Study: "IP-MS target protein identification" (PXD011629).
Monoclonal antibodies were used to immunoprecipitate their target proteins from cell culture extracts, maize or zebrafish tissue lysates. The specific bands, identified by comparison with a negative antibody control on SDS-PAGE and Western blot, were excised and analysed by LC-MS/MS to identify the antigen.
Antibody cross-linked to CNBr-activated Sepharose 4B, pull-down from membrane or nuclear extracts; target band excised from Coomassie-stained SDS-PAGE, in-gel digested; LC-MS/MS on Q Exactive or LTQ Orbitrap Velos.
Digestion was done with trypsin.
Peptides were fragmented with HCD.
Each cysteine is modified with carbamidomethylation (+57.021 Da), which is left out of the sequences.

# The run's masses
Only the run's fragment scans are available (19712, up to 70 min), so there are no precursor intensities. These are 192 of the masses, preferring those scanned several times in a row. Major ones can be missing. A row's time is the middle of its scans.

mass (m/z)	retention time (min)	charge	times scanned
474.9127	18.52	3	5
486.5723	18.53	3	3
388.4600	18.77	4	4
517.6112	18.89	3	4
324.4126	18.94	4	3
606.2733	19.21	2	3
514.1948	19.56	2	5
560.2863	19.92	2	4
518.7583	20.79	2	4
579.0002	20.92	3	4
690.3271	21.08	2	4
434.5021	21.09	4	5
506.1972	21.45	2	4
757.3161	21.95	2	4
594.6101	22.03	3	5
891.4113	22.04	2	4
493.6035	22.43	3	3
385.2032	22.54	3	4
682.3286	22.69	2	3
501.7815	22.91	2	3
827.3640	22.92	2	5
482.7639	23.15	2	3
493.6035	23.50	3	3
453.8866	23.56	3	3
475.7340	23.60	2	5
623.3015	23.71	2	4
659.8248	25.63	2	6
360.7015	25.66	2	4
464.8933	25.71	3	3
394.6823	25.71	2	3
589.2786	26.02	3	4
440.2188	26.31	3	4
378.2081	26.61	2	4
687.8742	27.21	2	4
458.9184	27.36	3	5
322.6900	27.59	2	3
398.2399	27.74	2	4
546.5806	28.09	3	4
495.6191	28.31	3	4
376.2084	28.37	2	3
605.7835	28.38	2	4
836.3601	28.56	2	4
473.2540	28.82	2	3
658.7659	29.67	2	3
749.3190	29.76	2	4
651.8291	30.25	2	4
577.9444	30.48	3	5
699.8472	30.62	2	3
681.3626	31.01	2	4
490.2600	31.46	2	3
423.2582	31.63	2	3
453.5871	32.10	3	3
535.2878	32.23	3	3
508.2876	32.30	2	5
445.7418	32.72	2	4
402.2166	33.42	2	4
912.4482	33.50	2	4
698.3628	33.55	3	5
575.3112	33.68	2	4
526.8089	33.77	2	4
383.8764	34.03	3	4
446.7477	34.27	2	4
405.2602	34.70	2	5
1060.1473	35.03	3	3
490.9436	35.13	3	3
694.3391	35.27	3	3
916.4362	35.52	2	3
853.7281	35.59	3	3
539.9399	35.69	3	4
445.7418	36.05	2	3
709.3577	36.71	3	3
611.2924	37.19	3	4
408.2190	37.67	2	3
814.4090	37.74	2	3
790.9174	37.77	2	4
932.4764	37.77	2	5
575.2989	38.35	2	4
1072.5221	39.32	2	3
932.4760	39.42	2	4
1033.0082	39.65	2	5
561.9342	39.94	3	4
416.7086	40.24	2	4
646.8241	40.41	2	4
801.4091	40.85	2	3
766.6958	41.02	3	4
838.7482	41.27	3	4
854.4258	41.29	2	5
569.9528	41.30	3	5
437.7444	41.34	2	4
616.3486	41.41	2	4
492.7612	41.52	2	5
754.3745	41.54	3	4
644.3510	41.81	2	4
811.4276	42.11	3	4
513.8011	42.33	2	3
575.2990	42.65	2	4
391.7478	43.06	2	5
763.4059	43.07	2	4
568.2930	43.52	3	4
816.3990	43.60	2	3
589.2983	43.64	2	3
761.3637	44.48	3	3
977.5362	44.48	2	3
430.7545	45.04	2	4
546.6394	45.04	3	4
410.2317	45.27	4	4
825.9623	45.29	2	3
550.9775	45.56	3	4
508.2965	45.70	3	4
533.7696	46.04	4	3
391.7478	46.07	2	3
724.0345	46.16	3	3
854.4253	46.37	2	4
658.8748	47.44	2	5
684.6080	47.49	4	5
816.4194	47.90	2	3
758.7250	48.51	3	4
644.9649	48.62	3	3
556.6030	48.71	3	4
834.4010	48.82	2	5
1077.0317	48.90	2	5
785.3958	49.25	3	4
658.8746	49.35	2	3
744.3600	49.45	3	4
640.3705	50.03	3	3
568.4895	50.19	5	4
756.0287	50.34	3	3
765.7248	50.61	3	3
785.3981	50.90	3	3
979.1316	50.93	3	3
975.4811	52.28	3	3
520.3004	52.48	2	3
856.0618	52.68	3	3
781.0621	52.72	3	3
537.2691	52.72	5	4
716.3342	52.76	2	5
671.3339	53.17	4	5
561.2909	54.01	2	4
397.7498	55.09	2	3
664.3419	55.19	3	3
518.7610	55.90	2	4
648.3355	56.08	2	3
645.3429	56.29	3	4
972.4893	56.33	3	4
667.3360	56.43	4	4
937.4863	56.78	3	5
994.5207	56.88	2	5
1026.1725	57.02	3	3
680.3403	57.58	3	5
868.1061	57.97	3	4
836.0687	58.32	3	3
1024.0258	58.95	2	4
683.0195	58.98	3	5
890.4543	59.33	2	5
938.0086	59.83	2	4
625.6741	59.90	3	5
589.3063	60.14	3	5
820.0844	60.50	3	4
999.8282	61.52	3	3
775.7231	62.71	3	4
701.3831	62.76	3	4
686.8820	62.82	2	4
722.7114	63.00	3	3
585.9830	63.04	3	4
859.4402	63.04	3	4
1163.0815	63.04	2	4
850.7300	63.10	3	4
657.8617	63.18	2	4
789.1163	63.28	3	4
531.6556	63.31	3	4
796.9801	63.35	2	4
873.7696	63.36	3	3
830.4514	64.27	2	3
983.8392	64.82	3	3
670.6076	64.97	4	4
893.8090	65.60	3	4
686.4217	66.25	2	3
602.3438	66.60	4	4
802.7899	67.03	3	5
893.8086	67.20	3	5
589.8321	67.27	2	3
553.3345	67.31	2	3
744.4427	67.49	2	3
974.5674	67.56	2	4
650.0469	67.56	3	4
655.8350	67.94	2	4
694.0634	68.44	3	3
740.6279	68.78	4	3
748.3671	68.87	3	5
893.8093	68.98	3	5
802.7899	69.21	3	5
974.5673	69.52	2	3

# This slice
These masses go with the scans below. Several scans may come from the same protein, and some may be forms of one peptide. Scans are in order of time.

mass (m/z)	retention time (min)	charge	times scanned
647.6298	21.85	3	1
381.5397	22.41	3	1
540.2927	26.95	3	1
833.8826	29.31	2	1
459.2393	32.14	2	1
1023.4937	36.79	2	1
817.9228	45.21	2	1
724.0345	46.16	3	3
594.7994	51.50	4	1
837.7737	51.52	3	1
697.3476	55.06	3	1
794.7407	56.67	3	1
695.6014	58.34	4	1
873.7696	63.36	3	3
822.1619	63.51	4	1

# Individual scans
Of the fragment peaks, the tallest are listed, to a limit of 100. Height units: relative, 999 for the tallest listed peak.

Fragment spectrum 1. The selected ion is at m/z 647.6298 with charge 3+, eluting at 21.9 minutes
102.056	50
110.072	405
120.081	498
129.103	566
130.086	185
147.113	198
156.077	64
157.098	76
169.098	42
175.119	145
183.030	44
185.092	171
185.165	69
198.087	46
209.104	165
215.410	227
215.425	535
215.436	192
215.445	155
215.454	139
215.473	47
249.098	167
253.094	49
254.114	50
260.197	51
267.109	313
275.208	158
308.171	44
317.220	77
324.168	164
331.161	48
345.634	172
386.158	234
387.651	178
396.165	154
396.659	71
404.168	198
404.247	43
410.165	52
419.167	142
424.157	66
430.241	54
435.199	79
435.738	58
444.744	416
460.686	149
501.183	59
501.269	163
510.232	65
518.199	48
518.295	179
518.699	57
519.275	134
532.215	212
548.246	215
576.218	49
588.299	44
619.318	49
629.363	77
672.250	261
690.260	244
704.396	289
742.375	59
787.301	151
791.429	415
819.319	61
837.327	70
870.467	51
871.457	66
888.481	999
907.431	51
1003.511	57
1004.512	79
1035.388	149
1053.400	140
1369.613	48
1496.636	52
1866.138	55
Fragment ions: nothing assigned
ID: unidentified

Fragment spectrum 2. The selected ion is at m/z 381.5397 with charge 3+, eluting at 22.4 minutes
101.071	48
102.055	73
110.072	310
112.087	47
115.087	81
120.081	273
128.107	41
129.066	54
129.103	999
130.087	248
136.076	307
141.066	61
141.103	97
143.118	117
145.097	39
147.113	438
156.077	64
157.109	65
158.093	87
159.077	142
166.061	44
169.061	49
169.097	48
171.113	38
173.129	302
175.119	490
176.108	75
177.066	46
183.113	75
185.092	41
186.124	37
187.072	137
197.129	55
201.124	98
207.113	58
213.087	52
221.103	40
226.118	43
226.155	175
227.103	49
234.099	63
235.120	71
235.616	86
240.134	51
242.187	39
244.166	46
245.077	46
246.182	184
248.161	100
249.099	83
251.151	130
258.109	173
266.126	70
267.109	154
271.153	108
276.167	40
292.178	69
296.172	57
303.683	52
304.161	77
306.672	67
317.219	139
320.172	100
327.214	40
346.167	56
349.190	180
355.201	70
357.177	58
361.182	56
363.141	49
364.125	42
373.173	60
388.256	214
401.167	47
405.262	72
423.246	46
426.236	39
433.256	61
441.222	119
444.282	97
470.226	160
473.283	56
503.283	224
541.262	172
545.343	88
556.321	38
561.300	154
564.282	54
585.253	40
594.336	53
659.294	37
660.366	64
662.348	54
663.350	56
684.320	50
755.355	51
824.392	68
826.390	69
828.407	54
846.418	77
Fragment ions: 147.113 [y1]; 246.182 [y2]; 317.219 [y3]; 388.256 [y4]; 503.283 [y5]; 846.418 [y8]; 169.097 [b2]; 426.236 [b4]; 541.262 [b5]; 755.355 [b7]; 826.390 [b8]; 129.103 [y1-H2O]; 130.087 [y1-NH3]; 828.407 [y8-H2O]; 141.103 [a2]; 102.055 [imm(E)]
ID: APKEDVDAAVK
Confidence: almost certain, 99%
Protein: Bifunctional glutamate/proline--tRNA ligase (EPRS1, P07814, Homo sapiens)

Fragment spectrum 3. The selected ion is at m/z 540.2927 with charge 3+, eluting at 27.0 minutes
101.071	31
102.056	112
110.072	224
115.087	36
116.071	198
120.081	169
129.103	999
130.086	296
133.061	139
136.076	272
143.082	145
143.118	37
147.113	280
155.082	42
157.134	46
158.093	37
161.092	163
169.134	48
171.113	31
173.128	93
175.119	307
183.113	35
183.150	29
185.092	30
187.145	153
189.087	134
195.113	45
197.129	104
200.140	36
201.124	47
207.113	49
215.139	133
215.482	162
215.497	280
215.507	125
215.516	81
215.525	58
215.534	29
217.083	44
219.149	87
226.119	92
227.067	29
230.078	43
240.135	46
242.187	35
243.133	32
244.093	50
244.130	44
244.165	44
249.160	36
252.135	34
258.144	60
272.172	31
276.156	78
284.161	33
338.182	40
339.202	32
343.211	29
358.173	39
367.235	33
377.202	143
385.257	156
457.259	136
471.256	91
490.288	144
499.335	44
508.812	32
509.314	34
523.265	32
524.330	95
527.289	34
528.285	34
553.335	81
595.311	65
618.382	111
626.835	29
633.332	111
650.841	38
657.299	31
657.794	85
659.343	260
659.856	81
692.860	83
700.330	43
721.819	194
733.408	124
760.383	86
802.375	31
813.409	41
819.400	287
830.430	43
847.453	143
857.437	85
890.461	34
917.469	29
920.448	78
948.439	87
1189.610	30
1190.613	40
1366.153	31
Fragment ions: 147.113 [y1]; 276.156 [y2]; 377.202 [y3]; 490.288 [y4]; 618.382 [y5]; 733.408 [y6]; 847.453 [y7]; 1189.610 [y10]; 595.311 [y10(2+)]; 189.087 [b2]; 659.343 [b6]; 129.103 [y1-H2O]; 130.086 [y1-NH3]; 258.144 [y2-H2O]; 830.430 [y7-NH3]; 650.841 [y11-NH3(2+)]; 284.161 [b3-H2O]; 527.289 [b5-H2O]; 161.092 [a2]; 358.173 [internal-KDN]; 471.256 [internal-IKDN]; 102.056 [imm(E)]; 1190.613 [y10+i]
ID: STIKDNINDKLTEK
Confidence: almost certain, 99%
Protein: UV radiation resistance-associated gene protein (UVRAG, Q9P2Y5, Homo sapiens)

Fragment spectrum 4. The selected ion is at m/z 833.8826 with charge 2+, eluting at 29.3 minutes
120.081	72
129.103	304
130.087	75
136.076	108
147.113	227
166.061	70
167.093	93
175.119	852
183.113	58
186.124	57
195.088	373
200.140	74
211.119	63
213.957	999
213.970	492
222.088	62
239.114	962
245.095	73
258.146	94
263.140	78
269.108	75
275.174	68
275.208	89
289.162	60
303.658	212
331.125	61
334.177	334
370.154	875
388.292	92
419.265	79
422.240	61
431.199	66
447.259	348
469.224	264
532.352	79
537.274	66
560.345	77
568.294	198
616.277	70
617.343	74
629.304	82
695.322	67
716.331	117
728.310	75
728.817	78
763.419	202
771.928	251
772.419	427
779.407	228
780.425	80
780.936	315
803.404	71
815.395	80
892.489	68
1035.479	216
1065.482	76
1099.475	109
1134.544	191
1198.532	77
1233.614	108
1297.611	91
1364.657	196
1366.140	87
Fragment ions: 147.113 [y1]; 275.174 [y2]; 422.240 [y3]; 1099.475 [y9]; 1198.532 [y10]; 1297.611 [y11]; 239.114 [b2]; 370.154 [b3]; 469.224 [b4]; 568.294 [b5]; 129.103 [y1-H2O]; 130.087 [y1-NH3]; 258.146 [y2-NH3]; 1035.479 [y9-CH4SO]; 1134.544 [y10-CH4SO]; 1233.614 [y11-CH4SO]; 1364.657 [y12-CH4SO]; 211.119 [a2]; 120.081 [imm(F)]
ID: THMVVANTM[Oxidation]EDFQK
Confidence: almost certain, 99%
Protein: Bifunctional glutamate/proline--tRNA ligase (EPRS1, P07814, Homo sapiens)

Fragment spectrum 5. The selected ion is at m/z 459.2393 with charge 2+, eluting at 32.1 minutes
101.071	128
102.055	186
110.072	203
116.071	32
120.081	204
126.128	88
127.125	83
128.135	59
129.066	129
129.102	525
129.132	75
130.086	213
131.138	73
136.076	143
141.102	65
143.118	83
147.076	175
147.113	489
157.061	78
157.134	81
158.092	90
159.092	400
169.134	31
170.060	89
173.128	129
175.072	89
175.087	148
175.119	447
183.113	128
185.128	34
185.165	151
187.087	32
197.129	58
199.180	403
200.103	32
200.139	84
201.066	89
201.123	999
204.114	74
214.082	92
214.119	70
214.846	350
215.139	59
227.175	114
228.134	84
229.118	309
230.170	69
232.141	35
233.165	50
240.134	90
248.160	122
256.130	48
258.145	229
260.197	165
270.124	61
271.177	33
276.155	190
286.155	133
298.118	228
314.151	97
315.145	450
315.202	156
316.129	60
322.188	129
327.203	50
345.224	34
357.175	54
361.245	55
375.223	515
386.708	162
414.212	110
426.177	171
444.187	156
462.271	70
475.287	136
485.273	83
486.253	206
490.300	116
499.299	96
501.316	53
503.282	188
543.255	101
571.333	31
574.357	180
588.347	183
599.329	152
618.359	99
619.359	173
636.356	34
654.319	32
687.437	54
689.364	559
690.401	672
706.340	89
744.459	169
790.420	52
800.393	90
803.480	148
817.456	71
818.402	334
Fragment ions: 147.113 [y1]; 276.155 [y2]; 375.223 [y3]; 503.282 [y4]; 689.364 [y5]; 818.402 [y6]; 229.118 [b2]; 543.255 [b4]; 129.102 [y1-H2O]; 130.086 [y1-NH3]; 258.145 [y2-H2O]; 485.273 [y4-H2O]; 486.253 [y4-NH3]; 800.393 [y6-H2O]; 201.123 [a2]; 357.175 [internal-QVE]; 414.212 [internal-WQV]; 426.177 [internal-EWQ-H2O]; 444.187 [internal-EWQ]; 101.071 [imm(Q)]; 102.055 [imm(E)]; 159.092 [imm(W)]
ID: VEWQVEK
Confidence: almost certain, 99%
Protein: GTPase IMAP family member 5 (GIMAP5, Q96F15, Homo sapiens)

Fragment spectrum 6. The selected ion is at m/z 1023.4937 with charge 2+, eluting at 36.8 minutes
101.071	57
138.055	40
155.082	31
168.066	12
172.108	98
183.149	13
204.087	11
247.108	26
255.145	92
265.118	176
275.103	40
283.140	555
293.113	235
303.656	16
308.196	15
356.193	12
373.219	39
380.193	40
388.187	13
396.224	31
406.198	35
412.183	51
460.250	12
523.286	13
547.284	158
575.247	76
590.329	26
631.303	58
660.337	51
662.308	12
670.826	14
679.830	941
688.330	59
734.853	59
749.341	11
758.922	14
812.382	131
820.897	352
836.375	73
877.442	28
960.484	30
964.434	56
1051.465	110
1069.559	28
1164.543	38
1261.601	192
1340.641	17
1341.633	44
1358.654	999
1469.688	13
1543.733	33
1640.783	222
Fragment ions: 373.219 [y3]; 460.250 [y4]; 547.284 [y5]; 662.308 [y6]; 749.341 [y7]; 836.375 [y8]; 964.434 [y9]; 1051.465 [y10]; 1164.543 [y11]; 1261.601 [y12]; 631.303 [y12(2+)]; 1358.654 [y13]; 679.830 [y13(2+)]; 1543.733 [y15]; 1640.783 [y16]; 820.897 [y16(2+)]; 877.442 [y17(2+)]; 293.113 [b2]; 406.198 [b3]; 688.330 [b6]; 356.193 [y3-NH3]; 1340.641 [y13-H2O]; 1341.633 [y13-NH3]; 670.826 [y13-H2O(2+)]; 1469.688 [y14-NH3]; 734.853 [y14-H2O(2+)]; 812.382 [y16-NH3(2+)]; 275.103 [b2-H2O]; 388.187 [b3-H2O]; 265.118 [a2]; 660.337 [a6]; 155.082 [internal-PG]; 283.140 [internal-PGQ]; 308.196 [internal-PPL]; 380.193 [internal-PGQP]; 396.224 [internal-IPGQ]; 523.286 [internal-PPLSQ]; 590.329 [internal-PGQPPL]; 101.071 [imm(Q)]
ID: EYIPGQPPLSQSSDSSPTR
Confidence: almost certain, 99%
Protein: Bifunctional glutamate/proline--tRNA ligase (EPRS1, P07814, Homo sapiens)

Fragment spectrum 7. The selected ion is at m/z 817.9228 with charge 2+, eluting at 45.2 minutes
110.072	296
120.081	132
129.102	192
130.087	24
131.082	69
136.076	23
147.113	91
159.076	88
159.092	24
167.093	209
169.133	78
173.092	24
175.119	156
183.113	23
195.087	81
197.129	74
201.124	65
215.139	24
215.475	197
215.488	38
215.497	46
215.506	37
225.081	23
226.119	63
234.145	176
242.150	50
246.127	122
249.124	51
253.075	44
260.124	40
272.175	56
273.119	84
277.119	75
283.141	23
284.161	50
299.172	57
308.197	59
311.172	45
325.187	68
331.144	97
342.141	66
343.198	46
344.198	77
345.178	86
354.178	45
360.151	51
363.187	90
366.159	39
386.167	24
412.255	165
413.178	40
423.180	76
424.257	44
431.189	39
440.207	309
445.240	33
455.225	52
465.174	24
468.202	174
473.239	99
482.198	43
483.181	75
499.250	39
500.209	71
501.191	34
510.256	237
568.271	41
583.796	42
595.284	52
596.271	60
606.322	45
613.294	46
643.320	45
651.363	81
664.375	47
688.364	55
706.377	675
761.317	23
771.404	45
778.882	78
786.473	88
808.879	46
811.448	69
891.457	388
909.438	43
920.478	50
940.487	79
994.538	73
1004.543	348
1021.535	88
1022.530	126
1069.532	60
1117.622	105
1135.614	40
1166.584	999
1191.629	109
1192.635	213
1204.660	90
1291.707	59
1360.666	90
Fragment ions: 147.113 [y1]; 234.145 [y2]; 363.187 [y3]; 510.256 [y4]; 706.377 [y6]; 891.457 [y8]; 1004.543 [y9]; 1117.622 [y10]; 1204.660 [y11]; 688.364 [y13(2+)]; 159.076 [b2]; 260.124 [b3]; 431.189 [b5]; 129.102 [y1-H2O]; 130.087 [y1-NH3]; 345.178 [y3-H2O]; 413.178 [b5-H2O]; 500.209 [b6-H2O]; 501.191 [b6-NH3]; 613.294 [b7-H2O]; 131.082 [a2]; 273.119 [internal-TGN]; 283.141 [internal-GQP]; 299.172 [internal-LGQ]; 325.187 [internal-QPV]; 344.198 [internal-PVF]; 360.151 [internal-TGNS]; 412.255 [internal-ILGQ]; 473.239 [internal-PVFE]; 120.081 [imm(F)]
ID: SATGNSILGQPVFESK
Confidence: almost certain, 99%
Protein: GTPase IMAP family member 5 (GIMAP5, Q96F15, Homo sapiens)

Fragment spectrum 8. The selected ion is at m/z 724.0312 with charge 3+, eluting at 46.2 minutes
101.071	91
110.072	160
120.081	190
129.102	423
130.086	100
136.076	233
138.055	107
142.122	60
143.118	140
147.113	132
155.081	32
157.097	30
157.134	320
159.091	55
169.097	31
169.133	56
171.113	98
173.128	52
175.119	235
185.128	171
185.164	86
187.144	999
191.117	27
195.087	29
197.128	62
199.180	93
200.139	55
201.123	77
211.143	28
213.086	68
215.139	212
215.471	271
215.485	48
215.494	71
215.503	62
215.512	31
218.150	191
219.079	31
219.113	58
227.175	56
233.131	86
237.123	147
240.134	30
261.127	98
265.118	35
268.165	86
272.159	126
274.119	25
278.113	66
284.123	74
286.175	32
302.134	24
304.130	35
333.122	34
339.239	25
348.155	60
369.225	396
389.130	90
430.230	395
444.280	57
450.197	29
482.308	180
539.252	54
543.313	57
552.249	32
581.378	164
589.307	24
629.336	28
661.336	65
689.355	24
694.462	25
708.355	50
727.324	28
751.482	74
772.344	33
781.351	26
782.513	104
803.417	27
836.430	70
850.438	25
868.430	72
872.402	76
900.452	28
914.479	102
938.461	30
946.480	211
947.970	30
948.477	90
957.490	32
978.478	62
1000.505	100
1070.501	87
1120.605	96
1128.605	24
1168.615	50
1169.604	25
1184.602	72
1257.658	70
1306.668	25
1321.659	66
Fragment ions: 175.119 [y1]; 369.225 [y3]; 482.308 [y4]; 581.378 [y5]; 694.462 [y6]; 751.482 [y7]; 1184.602 [y11]; 1321.659 [y12]; 661.336 [y12(2+)]; 978.478 [y18(2+)]; 215.139 [b2]; 272.159 [b3]; 1120.605 [y11-CH4SO]; 629.336 [y12-CH4SO(2+)]; 946.480 [y18-CH4SO(2+)]; 197.128 [b2-H2O]; 187.144 [a2]; 304.130 [internal-GVM[Oxidation]]; 110.072 [imm(H)]
ID: TIGVM[Oxidation]TMVHGDNM[Oxidation]GLVLPPR
Confidence: about even, 60%
Next best: TIGVMTM[Oxidation]VHGDNM[Oxidation]GLVLPPR (about even, 40%)
Protein: Bifunctional glutamate/proline--tRNA ligase (EPRS1, P07814, Homo sapiens)

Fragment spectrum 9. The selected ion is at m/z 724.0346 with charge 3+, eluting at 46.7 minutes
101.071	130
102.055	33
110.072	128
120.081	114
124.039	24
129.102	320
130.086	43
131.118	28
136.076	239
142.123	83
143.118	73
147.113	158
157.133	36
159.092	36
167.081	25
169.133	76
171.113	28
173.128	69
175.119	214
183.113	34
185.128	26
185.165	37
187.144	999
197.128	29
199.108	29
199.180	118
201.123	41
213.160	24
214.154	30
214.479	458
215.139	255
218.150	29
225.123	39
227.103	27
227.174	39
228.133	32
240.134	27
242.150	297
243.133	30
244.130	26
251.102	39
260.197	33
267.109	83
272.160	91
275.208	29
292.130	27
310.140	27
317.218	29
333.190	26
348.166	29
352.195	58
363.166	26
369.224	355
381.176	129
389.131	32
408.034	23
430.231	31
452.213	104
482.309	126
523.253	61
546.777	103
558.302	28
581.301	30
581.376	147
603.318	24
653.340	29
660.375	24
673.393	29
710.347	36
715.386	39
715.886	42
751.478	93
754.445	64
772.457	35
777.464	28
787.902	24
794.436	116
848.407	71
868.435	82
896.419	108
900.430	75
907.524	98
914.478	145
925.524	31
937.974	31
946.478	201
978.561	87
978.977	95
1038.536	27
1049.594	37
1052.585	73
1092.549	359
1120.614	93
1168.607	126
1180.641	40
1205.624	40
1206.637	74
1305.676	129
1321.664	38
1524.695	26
Fragment ions: 175.119 [y1]; 369.224 [y3]; 482.309 [y4]; 581.376 [y5]; 751.478 [y7]; 1168.607 [y11]; 1305.676 [y12]; 653.340 [y12(2+)]; 900.430 [y16(2+)]; 215.139 [b2]; 272.160 [b3]; 352.195 [y3-NH3]; 868.435 [y16-CH4SO(2+)]; 197.128 [b2-H2O]; 187.144 [a2]; 110.072 [imm(H)]
ID: TIGVM[Oxidation]TM[Oxidation]VHGDNMGLVLPPR
Confidence: almost certain, 98%
Protein: Bifunctional glutamate/proline--tRNA ligase (EPRS1, P07814, Homo sapiens)

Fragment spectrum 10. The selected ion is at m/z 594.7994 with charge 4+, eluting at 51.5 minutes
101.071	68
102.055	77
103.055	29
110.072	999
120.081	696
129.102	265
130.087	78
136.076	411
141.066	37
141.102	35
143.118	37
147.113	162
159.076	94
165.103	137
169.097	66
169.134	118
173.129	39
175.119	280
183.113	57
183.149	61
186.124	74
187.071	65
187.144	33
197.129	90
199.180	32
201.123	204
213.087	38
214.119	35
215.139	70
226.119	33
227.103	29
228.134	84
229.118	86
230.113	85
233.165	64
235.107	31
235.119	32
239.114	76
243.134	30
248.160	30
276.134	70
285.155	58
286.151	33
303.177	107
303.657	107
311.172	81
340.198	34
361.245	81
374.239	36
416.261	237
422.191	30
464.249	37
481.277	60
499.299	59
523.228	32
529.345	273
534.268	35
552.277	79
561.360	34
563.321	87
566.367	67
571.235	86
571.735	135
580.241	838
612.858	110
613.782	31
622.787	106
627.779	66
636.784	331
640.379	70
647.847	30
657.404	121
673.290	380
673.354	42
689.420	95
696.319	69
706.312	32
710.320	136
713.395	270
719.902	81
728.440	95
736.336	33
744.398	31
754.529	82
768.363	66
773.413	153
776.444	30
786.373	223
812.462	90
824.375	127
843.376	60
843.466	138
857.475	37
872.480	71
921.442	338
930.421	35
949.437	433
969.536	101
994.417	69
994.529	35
Fragment ions: 175.119 [y1]; 303.177 [y2]; 416.261 [y3]; 529.345 [y4]; 657.404 [y5]; 728.440 [y6]; 843.466 [y7]; 286.151 [b2]; 706.312 [b6]; 843.376 [b7]; 422.191 [b7(2+)]; 580.241 [b10(2+)]; 636.784 [b11(2+)]; 710.320 [b12(2+)]; 824.375 [b14(2+)]; 640.379 [y5-NH3]; 571.235 [b10-H2O(2+)]; 627.779 [b11-H2O(2+)]; 102.055 [a1]; 159.076 [internal-EG-CO]; 187.071 [internal-EG]; 201.123 [internal-DL-CO]; 229.118 [internal-DL]; 235.107 [internal-SF]; 101.071 [imm(Q)]; 110.072 [imm(H)]; 120.081 [imm(F)]; 571.735 [b10-H2O(2+)+i]
ID: EREGSFHSNDLFLDAQLLQR as its M+1 isotope
Confidence: almost certain, 99%
Protein: GTPase IMAP family member 5 (GIMAP5, Q96F15, Homo sapiens)

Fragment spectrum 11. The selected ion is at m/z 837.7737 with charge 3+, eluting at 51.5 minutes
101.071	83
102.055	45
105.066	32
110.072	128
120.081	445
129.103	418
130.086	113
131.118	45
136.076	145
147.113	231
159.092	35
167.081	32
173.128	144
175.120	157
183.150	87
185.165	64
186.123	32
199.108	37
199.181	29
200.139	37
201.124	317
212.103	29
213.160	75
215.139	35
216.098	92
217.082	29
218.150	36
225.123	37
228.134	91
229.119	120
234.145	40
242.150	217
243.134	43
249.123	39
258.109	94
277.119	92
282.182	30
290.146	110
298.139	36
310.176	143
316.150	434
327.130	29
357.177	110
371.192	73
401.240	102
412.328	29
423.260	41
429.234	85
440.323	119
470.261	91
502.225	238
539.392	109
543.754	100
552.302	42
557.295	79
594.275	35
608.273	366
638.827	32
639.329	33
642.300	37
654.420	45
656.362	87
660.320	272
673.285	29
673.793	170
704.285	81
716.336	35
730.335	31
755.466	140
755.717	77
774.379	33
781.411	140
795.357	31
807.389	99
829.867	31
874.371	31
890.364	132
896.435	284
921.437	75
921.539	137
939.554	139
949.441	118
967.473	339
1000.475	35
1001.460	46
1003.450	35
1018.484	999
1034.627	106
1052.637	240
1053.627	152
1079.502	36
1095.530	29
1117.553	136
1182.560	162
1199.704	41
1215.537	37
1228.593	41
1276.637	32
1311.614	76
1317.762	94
Fragment ions: 147.113 [y1]; 310.176 [y2]; 423.260 [y3]; 552.302 [y4]; 781.411 [y6]; 896.435 [y7]; 967.473 [y8]; 1095.530 [y9]; 1182.560 [y10]; 1311.614 [y11]; 440.323 [b4]; 539.392 [b5]; 654.420 [b6]; 755.466 [b7]; 939.554 [b9]; 1052.637 [b10]; 1199.704 [b11]; 129.103 [y1-H2O]; 130.086 [y1-NH3]; 921.539 [b9-H2O]; 1034.627 [b10-H2O]; 656.362 [b12-NH3(2+)]; 412.328 [a4]; 298.139 [internal-VDT-H2O]; 316.150 [internal-VDT]; 371.192 [internal-QEL]; 101.071 [imm(Q)]; 102.055 [imm(E)]; 120.081 [imm(F)]; 136.076 [imm(Y)]
ID: KVLVVDTPSIFESQADTQELYK as its M+1 isotope
Confidence: almost certain, 99%
Protein: GTPase IMAP family member 5 (GIMAP5, Q96F15, Homo sapiens)

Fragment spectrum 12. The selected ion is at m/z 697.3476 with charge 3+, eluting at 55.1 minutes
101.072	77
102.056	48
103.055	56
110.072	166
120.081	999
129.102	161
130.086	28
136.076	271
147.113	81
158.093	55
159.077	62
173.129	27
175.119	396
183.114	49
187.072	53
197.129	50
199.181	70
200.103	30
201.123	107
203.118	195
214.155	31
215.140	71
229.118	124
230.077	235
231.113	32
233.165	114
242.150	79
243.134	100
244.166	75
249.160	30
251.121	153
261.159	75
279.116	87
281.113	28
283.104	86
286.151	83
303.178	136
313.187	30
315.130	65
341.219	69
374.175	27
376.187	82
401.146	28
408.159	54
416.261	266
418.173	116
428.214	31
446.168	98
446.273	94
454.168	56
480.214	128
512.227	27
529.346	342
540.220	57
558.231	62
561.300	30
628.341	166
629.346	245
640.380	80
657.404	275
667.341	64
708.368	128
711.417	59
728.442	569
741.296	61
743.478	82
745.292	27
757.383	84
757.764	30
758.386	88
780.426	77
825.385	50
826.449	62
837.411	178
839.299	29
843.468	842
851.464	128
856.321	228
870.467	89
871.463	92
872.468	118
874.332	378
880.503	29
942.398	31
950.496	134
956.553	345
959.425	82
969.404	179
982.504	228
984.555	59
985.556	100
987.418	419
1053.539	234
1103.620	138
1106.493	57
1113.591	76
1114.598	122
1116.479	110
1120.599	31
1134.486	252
Fragment ions: 175.119 [y1]; 303.178 [y2]; 416.261 [y3]; 529.346 [y4]; 657.404 [y5]; 728.442 [y6]; 843.468 [y7]; 956.553 [y8]; 1103.620 [y9]; 187.072 [b2]; 558.231 [b5]; 874.332 [b8]; 987.418 [b9]; 1134.486 [b10]; 158.093 [y1-NH3]; 286.151 [y2-NH3]; 640.380 [y5-NH3]; 711.417 [y6-NH3]; 826.449 [y7-NH3]; 540.220 [b5-H2O]; 741.296 [b7-H2O]; 856.321 [b8-H2O]; 969.404 [b9-H2O]; 1116.479 [b10-H2O]; 102.056 [a1]; 159.077 [a2]; 959.425 [a9]; 1106.493 [a10]; 200.103 [internal-AQ]; 201.123 [internal-DL-CO]; 214.155 [internal-QL-CO]; 229.118 [internal-DL]; 230.077 [internal-ND]; 233.165 [internal-LF-CO]; 242.150 [internal-QL]; 261.159 [internal-LF]; 313.187 [internal-AQL]; 315.130 [internal-DAQ]; 376.187 [internal-DLF]; 428.214 [internal-LDAQ]; 454.168 [internal-HSND]; 101.072 [imm(Q)]; 110.072 [imm(H)]; 120.081 [imm(F)]
ID: EGSFHSNDLFLDAQLLQR
Confidence: almost certain, 99%
Protein: GTPase IMAP family member 5 (GIMAP5, Q96F15, Homo sapiens)
Looks chimeric with: FMELLEPLNER, charge 2, m/z 695.86; its peaks: 279.116 [b2]; 408.159 [b3]; 628.341 [y5]; 757.383 [y6]; 870.467 [y7]

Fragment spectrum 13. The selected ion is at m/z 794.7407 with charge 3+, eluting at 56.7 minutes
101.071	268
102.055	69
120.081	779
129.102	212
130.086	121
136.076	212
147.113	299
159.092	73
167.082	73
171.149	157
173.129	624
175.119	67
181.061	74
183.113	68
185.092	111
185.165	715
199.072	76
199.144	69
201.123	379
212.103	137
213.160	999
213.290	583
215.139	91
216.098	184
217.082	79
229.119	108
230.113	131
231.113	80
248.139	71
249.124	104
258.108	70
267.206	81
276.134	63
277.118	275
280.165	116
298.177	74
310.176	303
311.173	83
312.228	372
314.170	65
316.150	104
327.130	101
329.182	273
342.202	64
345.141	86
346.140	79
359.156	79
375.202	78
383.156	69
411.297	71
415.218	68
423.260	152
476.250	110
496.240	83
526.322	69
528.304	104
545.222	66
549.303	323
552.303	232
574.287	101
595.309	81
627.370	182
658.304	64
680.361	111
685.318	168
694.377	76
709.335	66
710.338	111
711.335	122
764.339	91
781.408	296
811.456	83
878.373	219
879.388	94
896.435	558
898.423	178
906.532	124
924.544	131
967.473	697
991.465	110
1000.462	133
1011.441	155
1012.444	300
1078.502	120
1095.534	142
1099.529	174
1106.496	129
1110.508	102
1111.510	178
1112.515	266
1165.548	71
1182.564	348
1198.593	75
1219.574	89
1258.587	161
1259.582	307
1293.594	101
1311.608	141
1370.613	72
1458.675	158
Fragment ions: 147.113 [y1]; 310.176 [y2]; 423.260 [y3]; 552.303 [y4]; 680.361 [y5]; 781.408 [y6]; 896.435 [y7]; 967.473 [y8]; 1095.534 [y9]; 1182.564 [y10]; 1311.608 [y11]; 1458.675 [y12]; 213.160 [b2]; 312.228 [b3]; 411.297 [b4]; 526.322 [b5]; 627.370 [b6]; 811.456 [b8]; 924.544 [b9]; 129.102 [y1-H2O]; 130.086 [y1-NH3]; 1078.502 [y9-NH3]; 1165.548 [y10-NH3]; 1293.594 [y11-H2O]; 906.532 [b9-H2O]; 185.165 [a2]; 167.082 [internal-PS-H2O]; 171.149 [internal-VV-CO]; 173.129 [internal-SI-CO]; 183.113 [internal-SI-H2O]; 185.092 [internal-PS]; 199.072 [internal-DT-H2O]; 199.144 [internal-VV]; 201.123 [internal-SI]; 212.103 [internal-TQ-H2O]; 216.098 [internal-SQ]; 217.082 [internal-DT]; 230.113 [internal-TQ]; 249.124 [internal-FE-CO]; 258.108 [internal-QE]; 277.118 [internal-FE]; 280.165 [internal-PSI-H2O]; 298.177 [internal-PSI]; 314.170 [internal-VVD]; 316.150 [internal-VDT]; 327.130 [internal-ESQ-H2O]; 345.141 [internal-ESQ]; 359.156 [internal-TQE]; 415.218 [internal-VVDT]; 574.287 [internal-PSIFE]; 101.071 [imm(Q)]; 102.055 [imm(E)]; 120.081 [imm(F)]; 136.076 [imm(Y)]
ID: VLVVDTPSIFESQADTQELYK
Confidence: almost certain, 99%
Protein: GTPase IMAP family member 5 (GIMAP5, Q96F15, Homo sapiens)

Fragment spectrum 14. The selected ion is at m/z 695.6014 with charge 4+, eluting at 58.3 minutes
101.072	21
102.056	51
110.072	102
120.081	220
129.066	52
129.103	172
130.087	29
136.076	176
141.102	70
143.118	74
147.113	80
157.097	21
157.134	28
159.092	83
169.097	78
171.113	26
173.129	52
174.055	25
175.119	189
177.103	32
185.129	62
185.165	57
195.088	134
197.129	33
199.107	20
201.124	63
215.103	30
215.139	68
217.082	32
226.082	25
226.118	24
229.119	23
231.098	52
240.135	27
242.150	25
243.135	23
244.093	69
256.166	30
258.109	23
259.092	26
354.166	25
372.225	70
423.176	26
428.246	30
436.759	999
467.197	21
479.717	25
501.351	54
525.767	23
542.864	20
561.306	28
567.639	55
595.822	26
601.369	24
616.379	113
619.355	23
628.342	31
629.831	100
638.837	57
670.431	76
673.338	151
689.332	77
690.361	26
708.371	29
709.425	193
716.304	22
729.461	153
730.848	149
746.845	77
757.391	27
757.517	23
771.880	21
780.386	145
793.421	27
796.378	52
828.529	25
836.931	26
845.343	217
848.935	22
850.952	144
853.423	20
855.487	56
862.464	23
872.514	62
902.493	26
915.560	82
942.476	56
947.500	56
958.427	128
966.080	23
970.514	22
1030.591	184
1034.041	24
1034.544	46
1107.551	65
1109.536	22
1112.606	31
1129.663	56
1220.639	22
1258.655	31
Fragment ions: 175.119 [y1]; 619.355 [y5]; 872.514 [y7]; 436.759 [y7(2+)]; 673.338 [y11(2+)]; 730.848 [y12(2+)]; 780.386 [y13(2+)]; 836.931 [y14(2+)]; 561.306 [b4]; 708.371 [b5]; 525.767 [b8(2+)]; 1107.551 [b9]; 1220.639 [b10]; 855.487 [y7-NH3]; 428.246 [y7-NH3(2+)]; 970.514 [y8-NH3]; 771.880 [y13-NH3(2+)]; 690.361 [b5-H2O]; 467.197 [internal-TW[Dioxidation]F]; 102.056 [imm(E)]; 120.081 [imm(F)]; 159.092 [imm(W)]
ID: KLTW[Dioxidation]FVNEGLVDGWDDPRFPTVR
Confidence: less likely, 35%
Protein: Bifunctional glutamate/proline--tRNA ligase (EPRS1, P07814, Homo sapiens), if the peptide is right

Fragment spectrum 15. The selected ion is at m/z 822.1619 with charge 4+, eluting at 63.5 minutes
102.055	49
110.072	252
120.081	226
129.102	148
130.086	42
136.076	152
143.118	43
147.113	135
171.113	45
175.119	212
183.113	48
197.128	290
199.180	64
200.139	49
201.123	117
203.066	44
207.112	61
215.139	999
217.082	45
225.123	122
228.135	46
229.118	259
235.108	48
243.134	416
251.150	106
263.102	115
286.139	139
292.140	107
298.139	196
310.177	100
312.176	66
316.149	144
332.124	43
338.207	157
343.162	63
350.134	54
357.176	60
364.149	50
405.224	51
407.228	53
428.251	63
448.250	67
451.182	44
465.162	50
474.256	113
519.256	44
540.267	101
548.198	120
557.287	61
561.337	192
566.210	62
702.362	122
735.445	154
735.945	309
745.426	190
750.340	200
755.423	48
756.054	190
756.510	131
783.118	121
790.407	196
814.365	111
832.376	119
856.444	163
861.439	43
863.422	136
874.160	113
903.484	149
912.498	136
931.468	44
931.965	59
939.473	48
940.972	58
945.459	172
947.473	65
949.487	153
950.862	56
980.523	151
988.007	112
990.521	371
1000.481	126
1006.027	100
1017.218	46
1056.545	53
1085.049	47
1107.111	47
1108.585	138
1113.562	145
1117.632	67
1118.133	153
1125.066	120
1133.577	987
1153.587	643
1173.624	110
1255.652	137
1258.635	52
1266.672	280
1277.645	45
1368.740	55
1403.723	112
Fragment ions: 175.119 [y1]; 448.250 [y4]; 561.337 [y5]; 790.407 [y7]; 903.484 [y8]; 990.521 [y9]; 1153.587 [y10]; 1266.672 [y11]; 1403.723 [y12]; 702.362 [y12(2+)]; 931.468 [y16(2+)]; 988.007 [y17(2+)]; 1056.545 [y18(2+)]; 1085.049 [y19(2+)]; 1133.577 [y20(2+)]; 756.054 [y20(3+)]; 243.134 [b2]; 1125.066 [y20-NH3(2+)]; 225.123 [b2-H2O]; 338.207 [b3-H2O]; 540.267 [b5-H2O]; 102.055 [a1]; 215.139 [a2]; 183.113 [internal-TV-H2O]; 197.128 [internal-VP]; 200.139 [internal-LN-CO]; 201.123 [internal-TV]; 203.066 [internal-DS]; 207.112 [internal-SF-CO]; 217.082 [internal-DT]; 228.135 [internal-LN]; 229.118 [internal-LD]; 235.108 [internal-SF]; 251.150 [internal-HL]; 263.102 [internal-FD]; 292.140 [internal-PGH]; 298.139 [internal-LDS-H2O]; 316.149 [internal-LDS]; 332.124 [internal-DSF-H2O]; 343.162 [internal-LND]; 350.134 [internal-DSF]; 364.149 [internal-FDT]; 405.224 [internal-PGHL]; 451.182 [internal-SFDT]; 465.162 [internal-DSFD]; 110.072 [imm(H)]; 120.081 [imm(F)]; 136.076 [imm(Y)]; 931.965 [y16(2+)+i]
ID: ELLDSFDTVPGHLTEDLHLYSLNDLTATR
Confidence: almost certain, 99%
Protein: Run domain Beclin-1-interacting and cysteine-rich domain-containing protein (RUBCN, Q92622, Homo sapiens)

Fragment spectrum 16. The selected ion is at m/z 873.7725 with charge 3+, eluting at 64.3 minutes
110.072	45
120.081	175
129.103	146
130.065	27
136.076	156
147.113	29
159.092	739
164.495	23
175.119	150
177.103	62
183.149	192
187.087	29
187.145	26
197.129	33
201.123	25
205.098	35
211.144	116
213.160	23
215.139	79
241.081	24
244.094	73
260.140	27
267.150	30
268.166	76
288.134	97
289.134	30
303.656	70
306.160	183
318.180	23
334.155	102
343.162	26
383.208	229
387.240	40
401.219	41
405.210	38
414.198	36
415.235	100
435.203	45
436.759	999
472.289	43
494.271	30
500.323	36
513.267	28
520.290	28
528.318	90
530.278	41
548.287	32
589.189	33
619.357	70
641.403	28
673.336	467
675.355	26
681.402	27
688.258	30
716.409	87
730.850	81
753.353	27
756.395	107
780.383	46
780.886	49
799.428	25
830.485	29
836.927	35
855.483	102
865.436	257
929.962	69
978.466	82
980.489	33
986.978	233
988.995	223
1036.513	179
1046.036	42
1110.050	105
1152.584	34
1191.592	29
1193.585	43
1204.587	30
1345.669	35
Fragment ions: 175.119 [y1]; 472.289 [y4]; 619.357 [y5]; 436.759 [y7(2+)]; 494.271 [y8(2+)]; 1345.669 [y11]; 673.336 [y11(2+)]; 730.850 [y12(2+)]; 780.383 [y13(2+)]; 836.927 [y14(2+)]; 865.436 [y15(2+)]; 929.962 [y16(2+)]; 986.978 [y17(2+)]; 1036.513 [y18(2+)]; 1110.050 [y19(2+)]; 215.139 [b2]; 401.219 [b3]; 548.287 [b4]; 855.483 [y7-NH3]; 978.466 [y17-NH3(2+)]; 197.129 [b2-H2O]; 383.208 [b3-H2O]; 530.278 [b4-H2O]; 187.145 [a2]; 520.290 [a4]; 201.123 [internal-TV]; 213.160 [internal-LV]; 244.094 [internal-NE]; 260.140 [internal-TW-CO]; 288.134 [internal-TW]; 306.160 [internal-WF-CO]; 334.155 [internal-WF]; 343.162 [internal-VNE]; 414.198 [internal-NEGL]; 435.203 [internal-TWF]; 120.081 [imm(F)]; 159.092 [imm(W)]; 780.886 [y13(2+)+i]
ID: LTWFVNEGLVDGWDDPRFPTVR
Confidence: almost certain, 99%
Protein: Bifunctional glutamate/proline--tRNA ligase (EPRS1, P07814, Homo sapiens)

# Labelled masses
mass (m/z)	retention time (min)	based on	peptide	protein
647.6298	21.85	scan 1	no label	-
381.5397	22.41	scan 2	APKEDVDAAVK	EPRS1
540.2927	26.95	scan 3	STIKDNINDKLTEK	UVRAG
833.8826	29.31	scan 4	THMVVANTM[Oxidation]EDFQK	EPRS1
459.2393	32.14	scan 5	VEWQVEK	GIMAP5
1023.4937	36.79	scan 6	EYIPGQPPLSQSSDSSPTR	EPRS1
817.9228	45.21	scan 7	SATGNSILGQPVFESK	GIMAP5
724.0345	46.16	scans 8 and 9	TIGVM[Oxidation]TM[Oxidation]VHGDNMGLVLPPR	EPRS1
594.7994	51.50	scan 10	EREGSFHSNDLFLDAQLLQR as its M+1 isotope	GIMAP5
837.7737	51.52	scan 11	KVLVVDTPSIFESQADTQELYK as its M+1 isotope	GIMAP5
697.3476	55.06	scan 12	EGSFHSNDLFLDAQLLQR	GIMAP5
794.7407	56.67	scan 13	VLVVDTPSIFESQADTQELYK	GIMAP5
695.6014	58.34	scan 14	KLTW[Dioxidation]FVNEGLVDGWDDPRFPTVR (only a guess)	EPRS1, if the peptide is right
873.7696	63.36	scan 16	LTWFVNEGLVDGWDDPRFPTVR	EPRS1
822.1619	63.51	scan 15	ELLDSFDTVPGHLTEDLHLYSLNDLTATR	RUBCN

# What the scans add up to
- Scans 2, 4, 6, 8, 9 and 16: 5 peptides of Bifunctional glutamate/proline--tRNA ligase (EPRS1, P07814, Homo sapiens). These scans cover residues 438-459, 772-782, 871-889, 1279-1298 and 1422-1435 of its 1512 residues. Scan 14 may belong here too.
- Scans 5, 7, 10, 11, 12 and 13: 6 peptides of GTPase IMAP family member 5 (GIMAP5, Q96F15, Homo sapiens). These scans cover residues 41-56, 77-98, 213-232 and 249-255 of its 307 residues.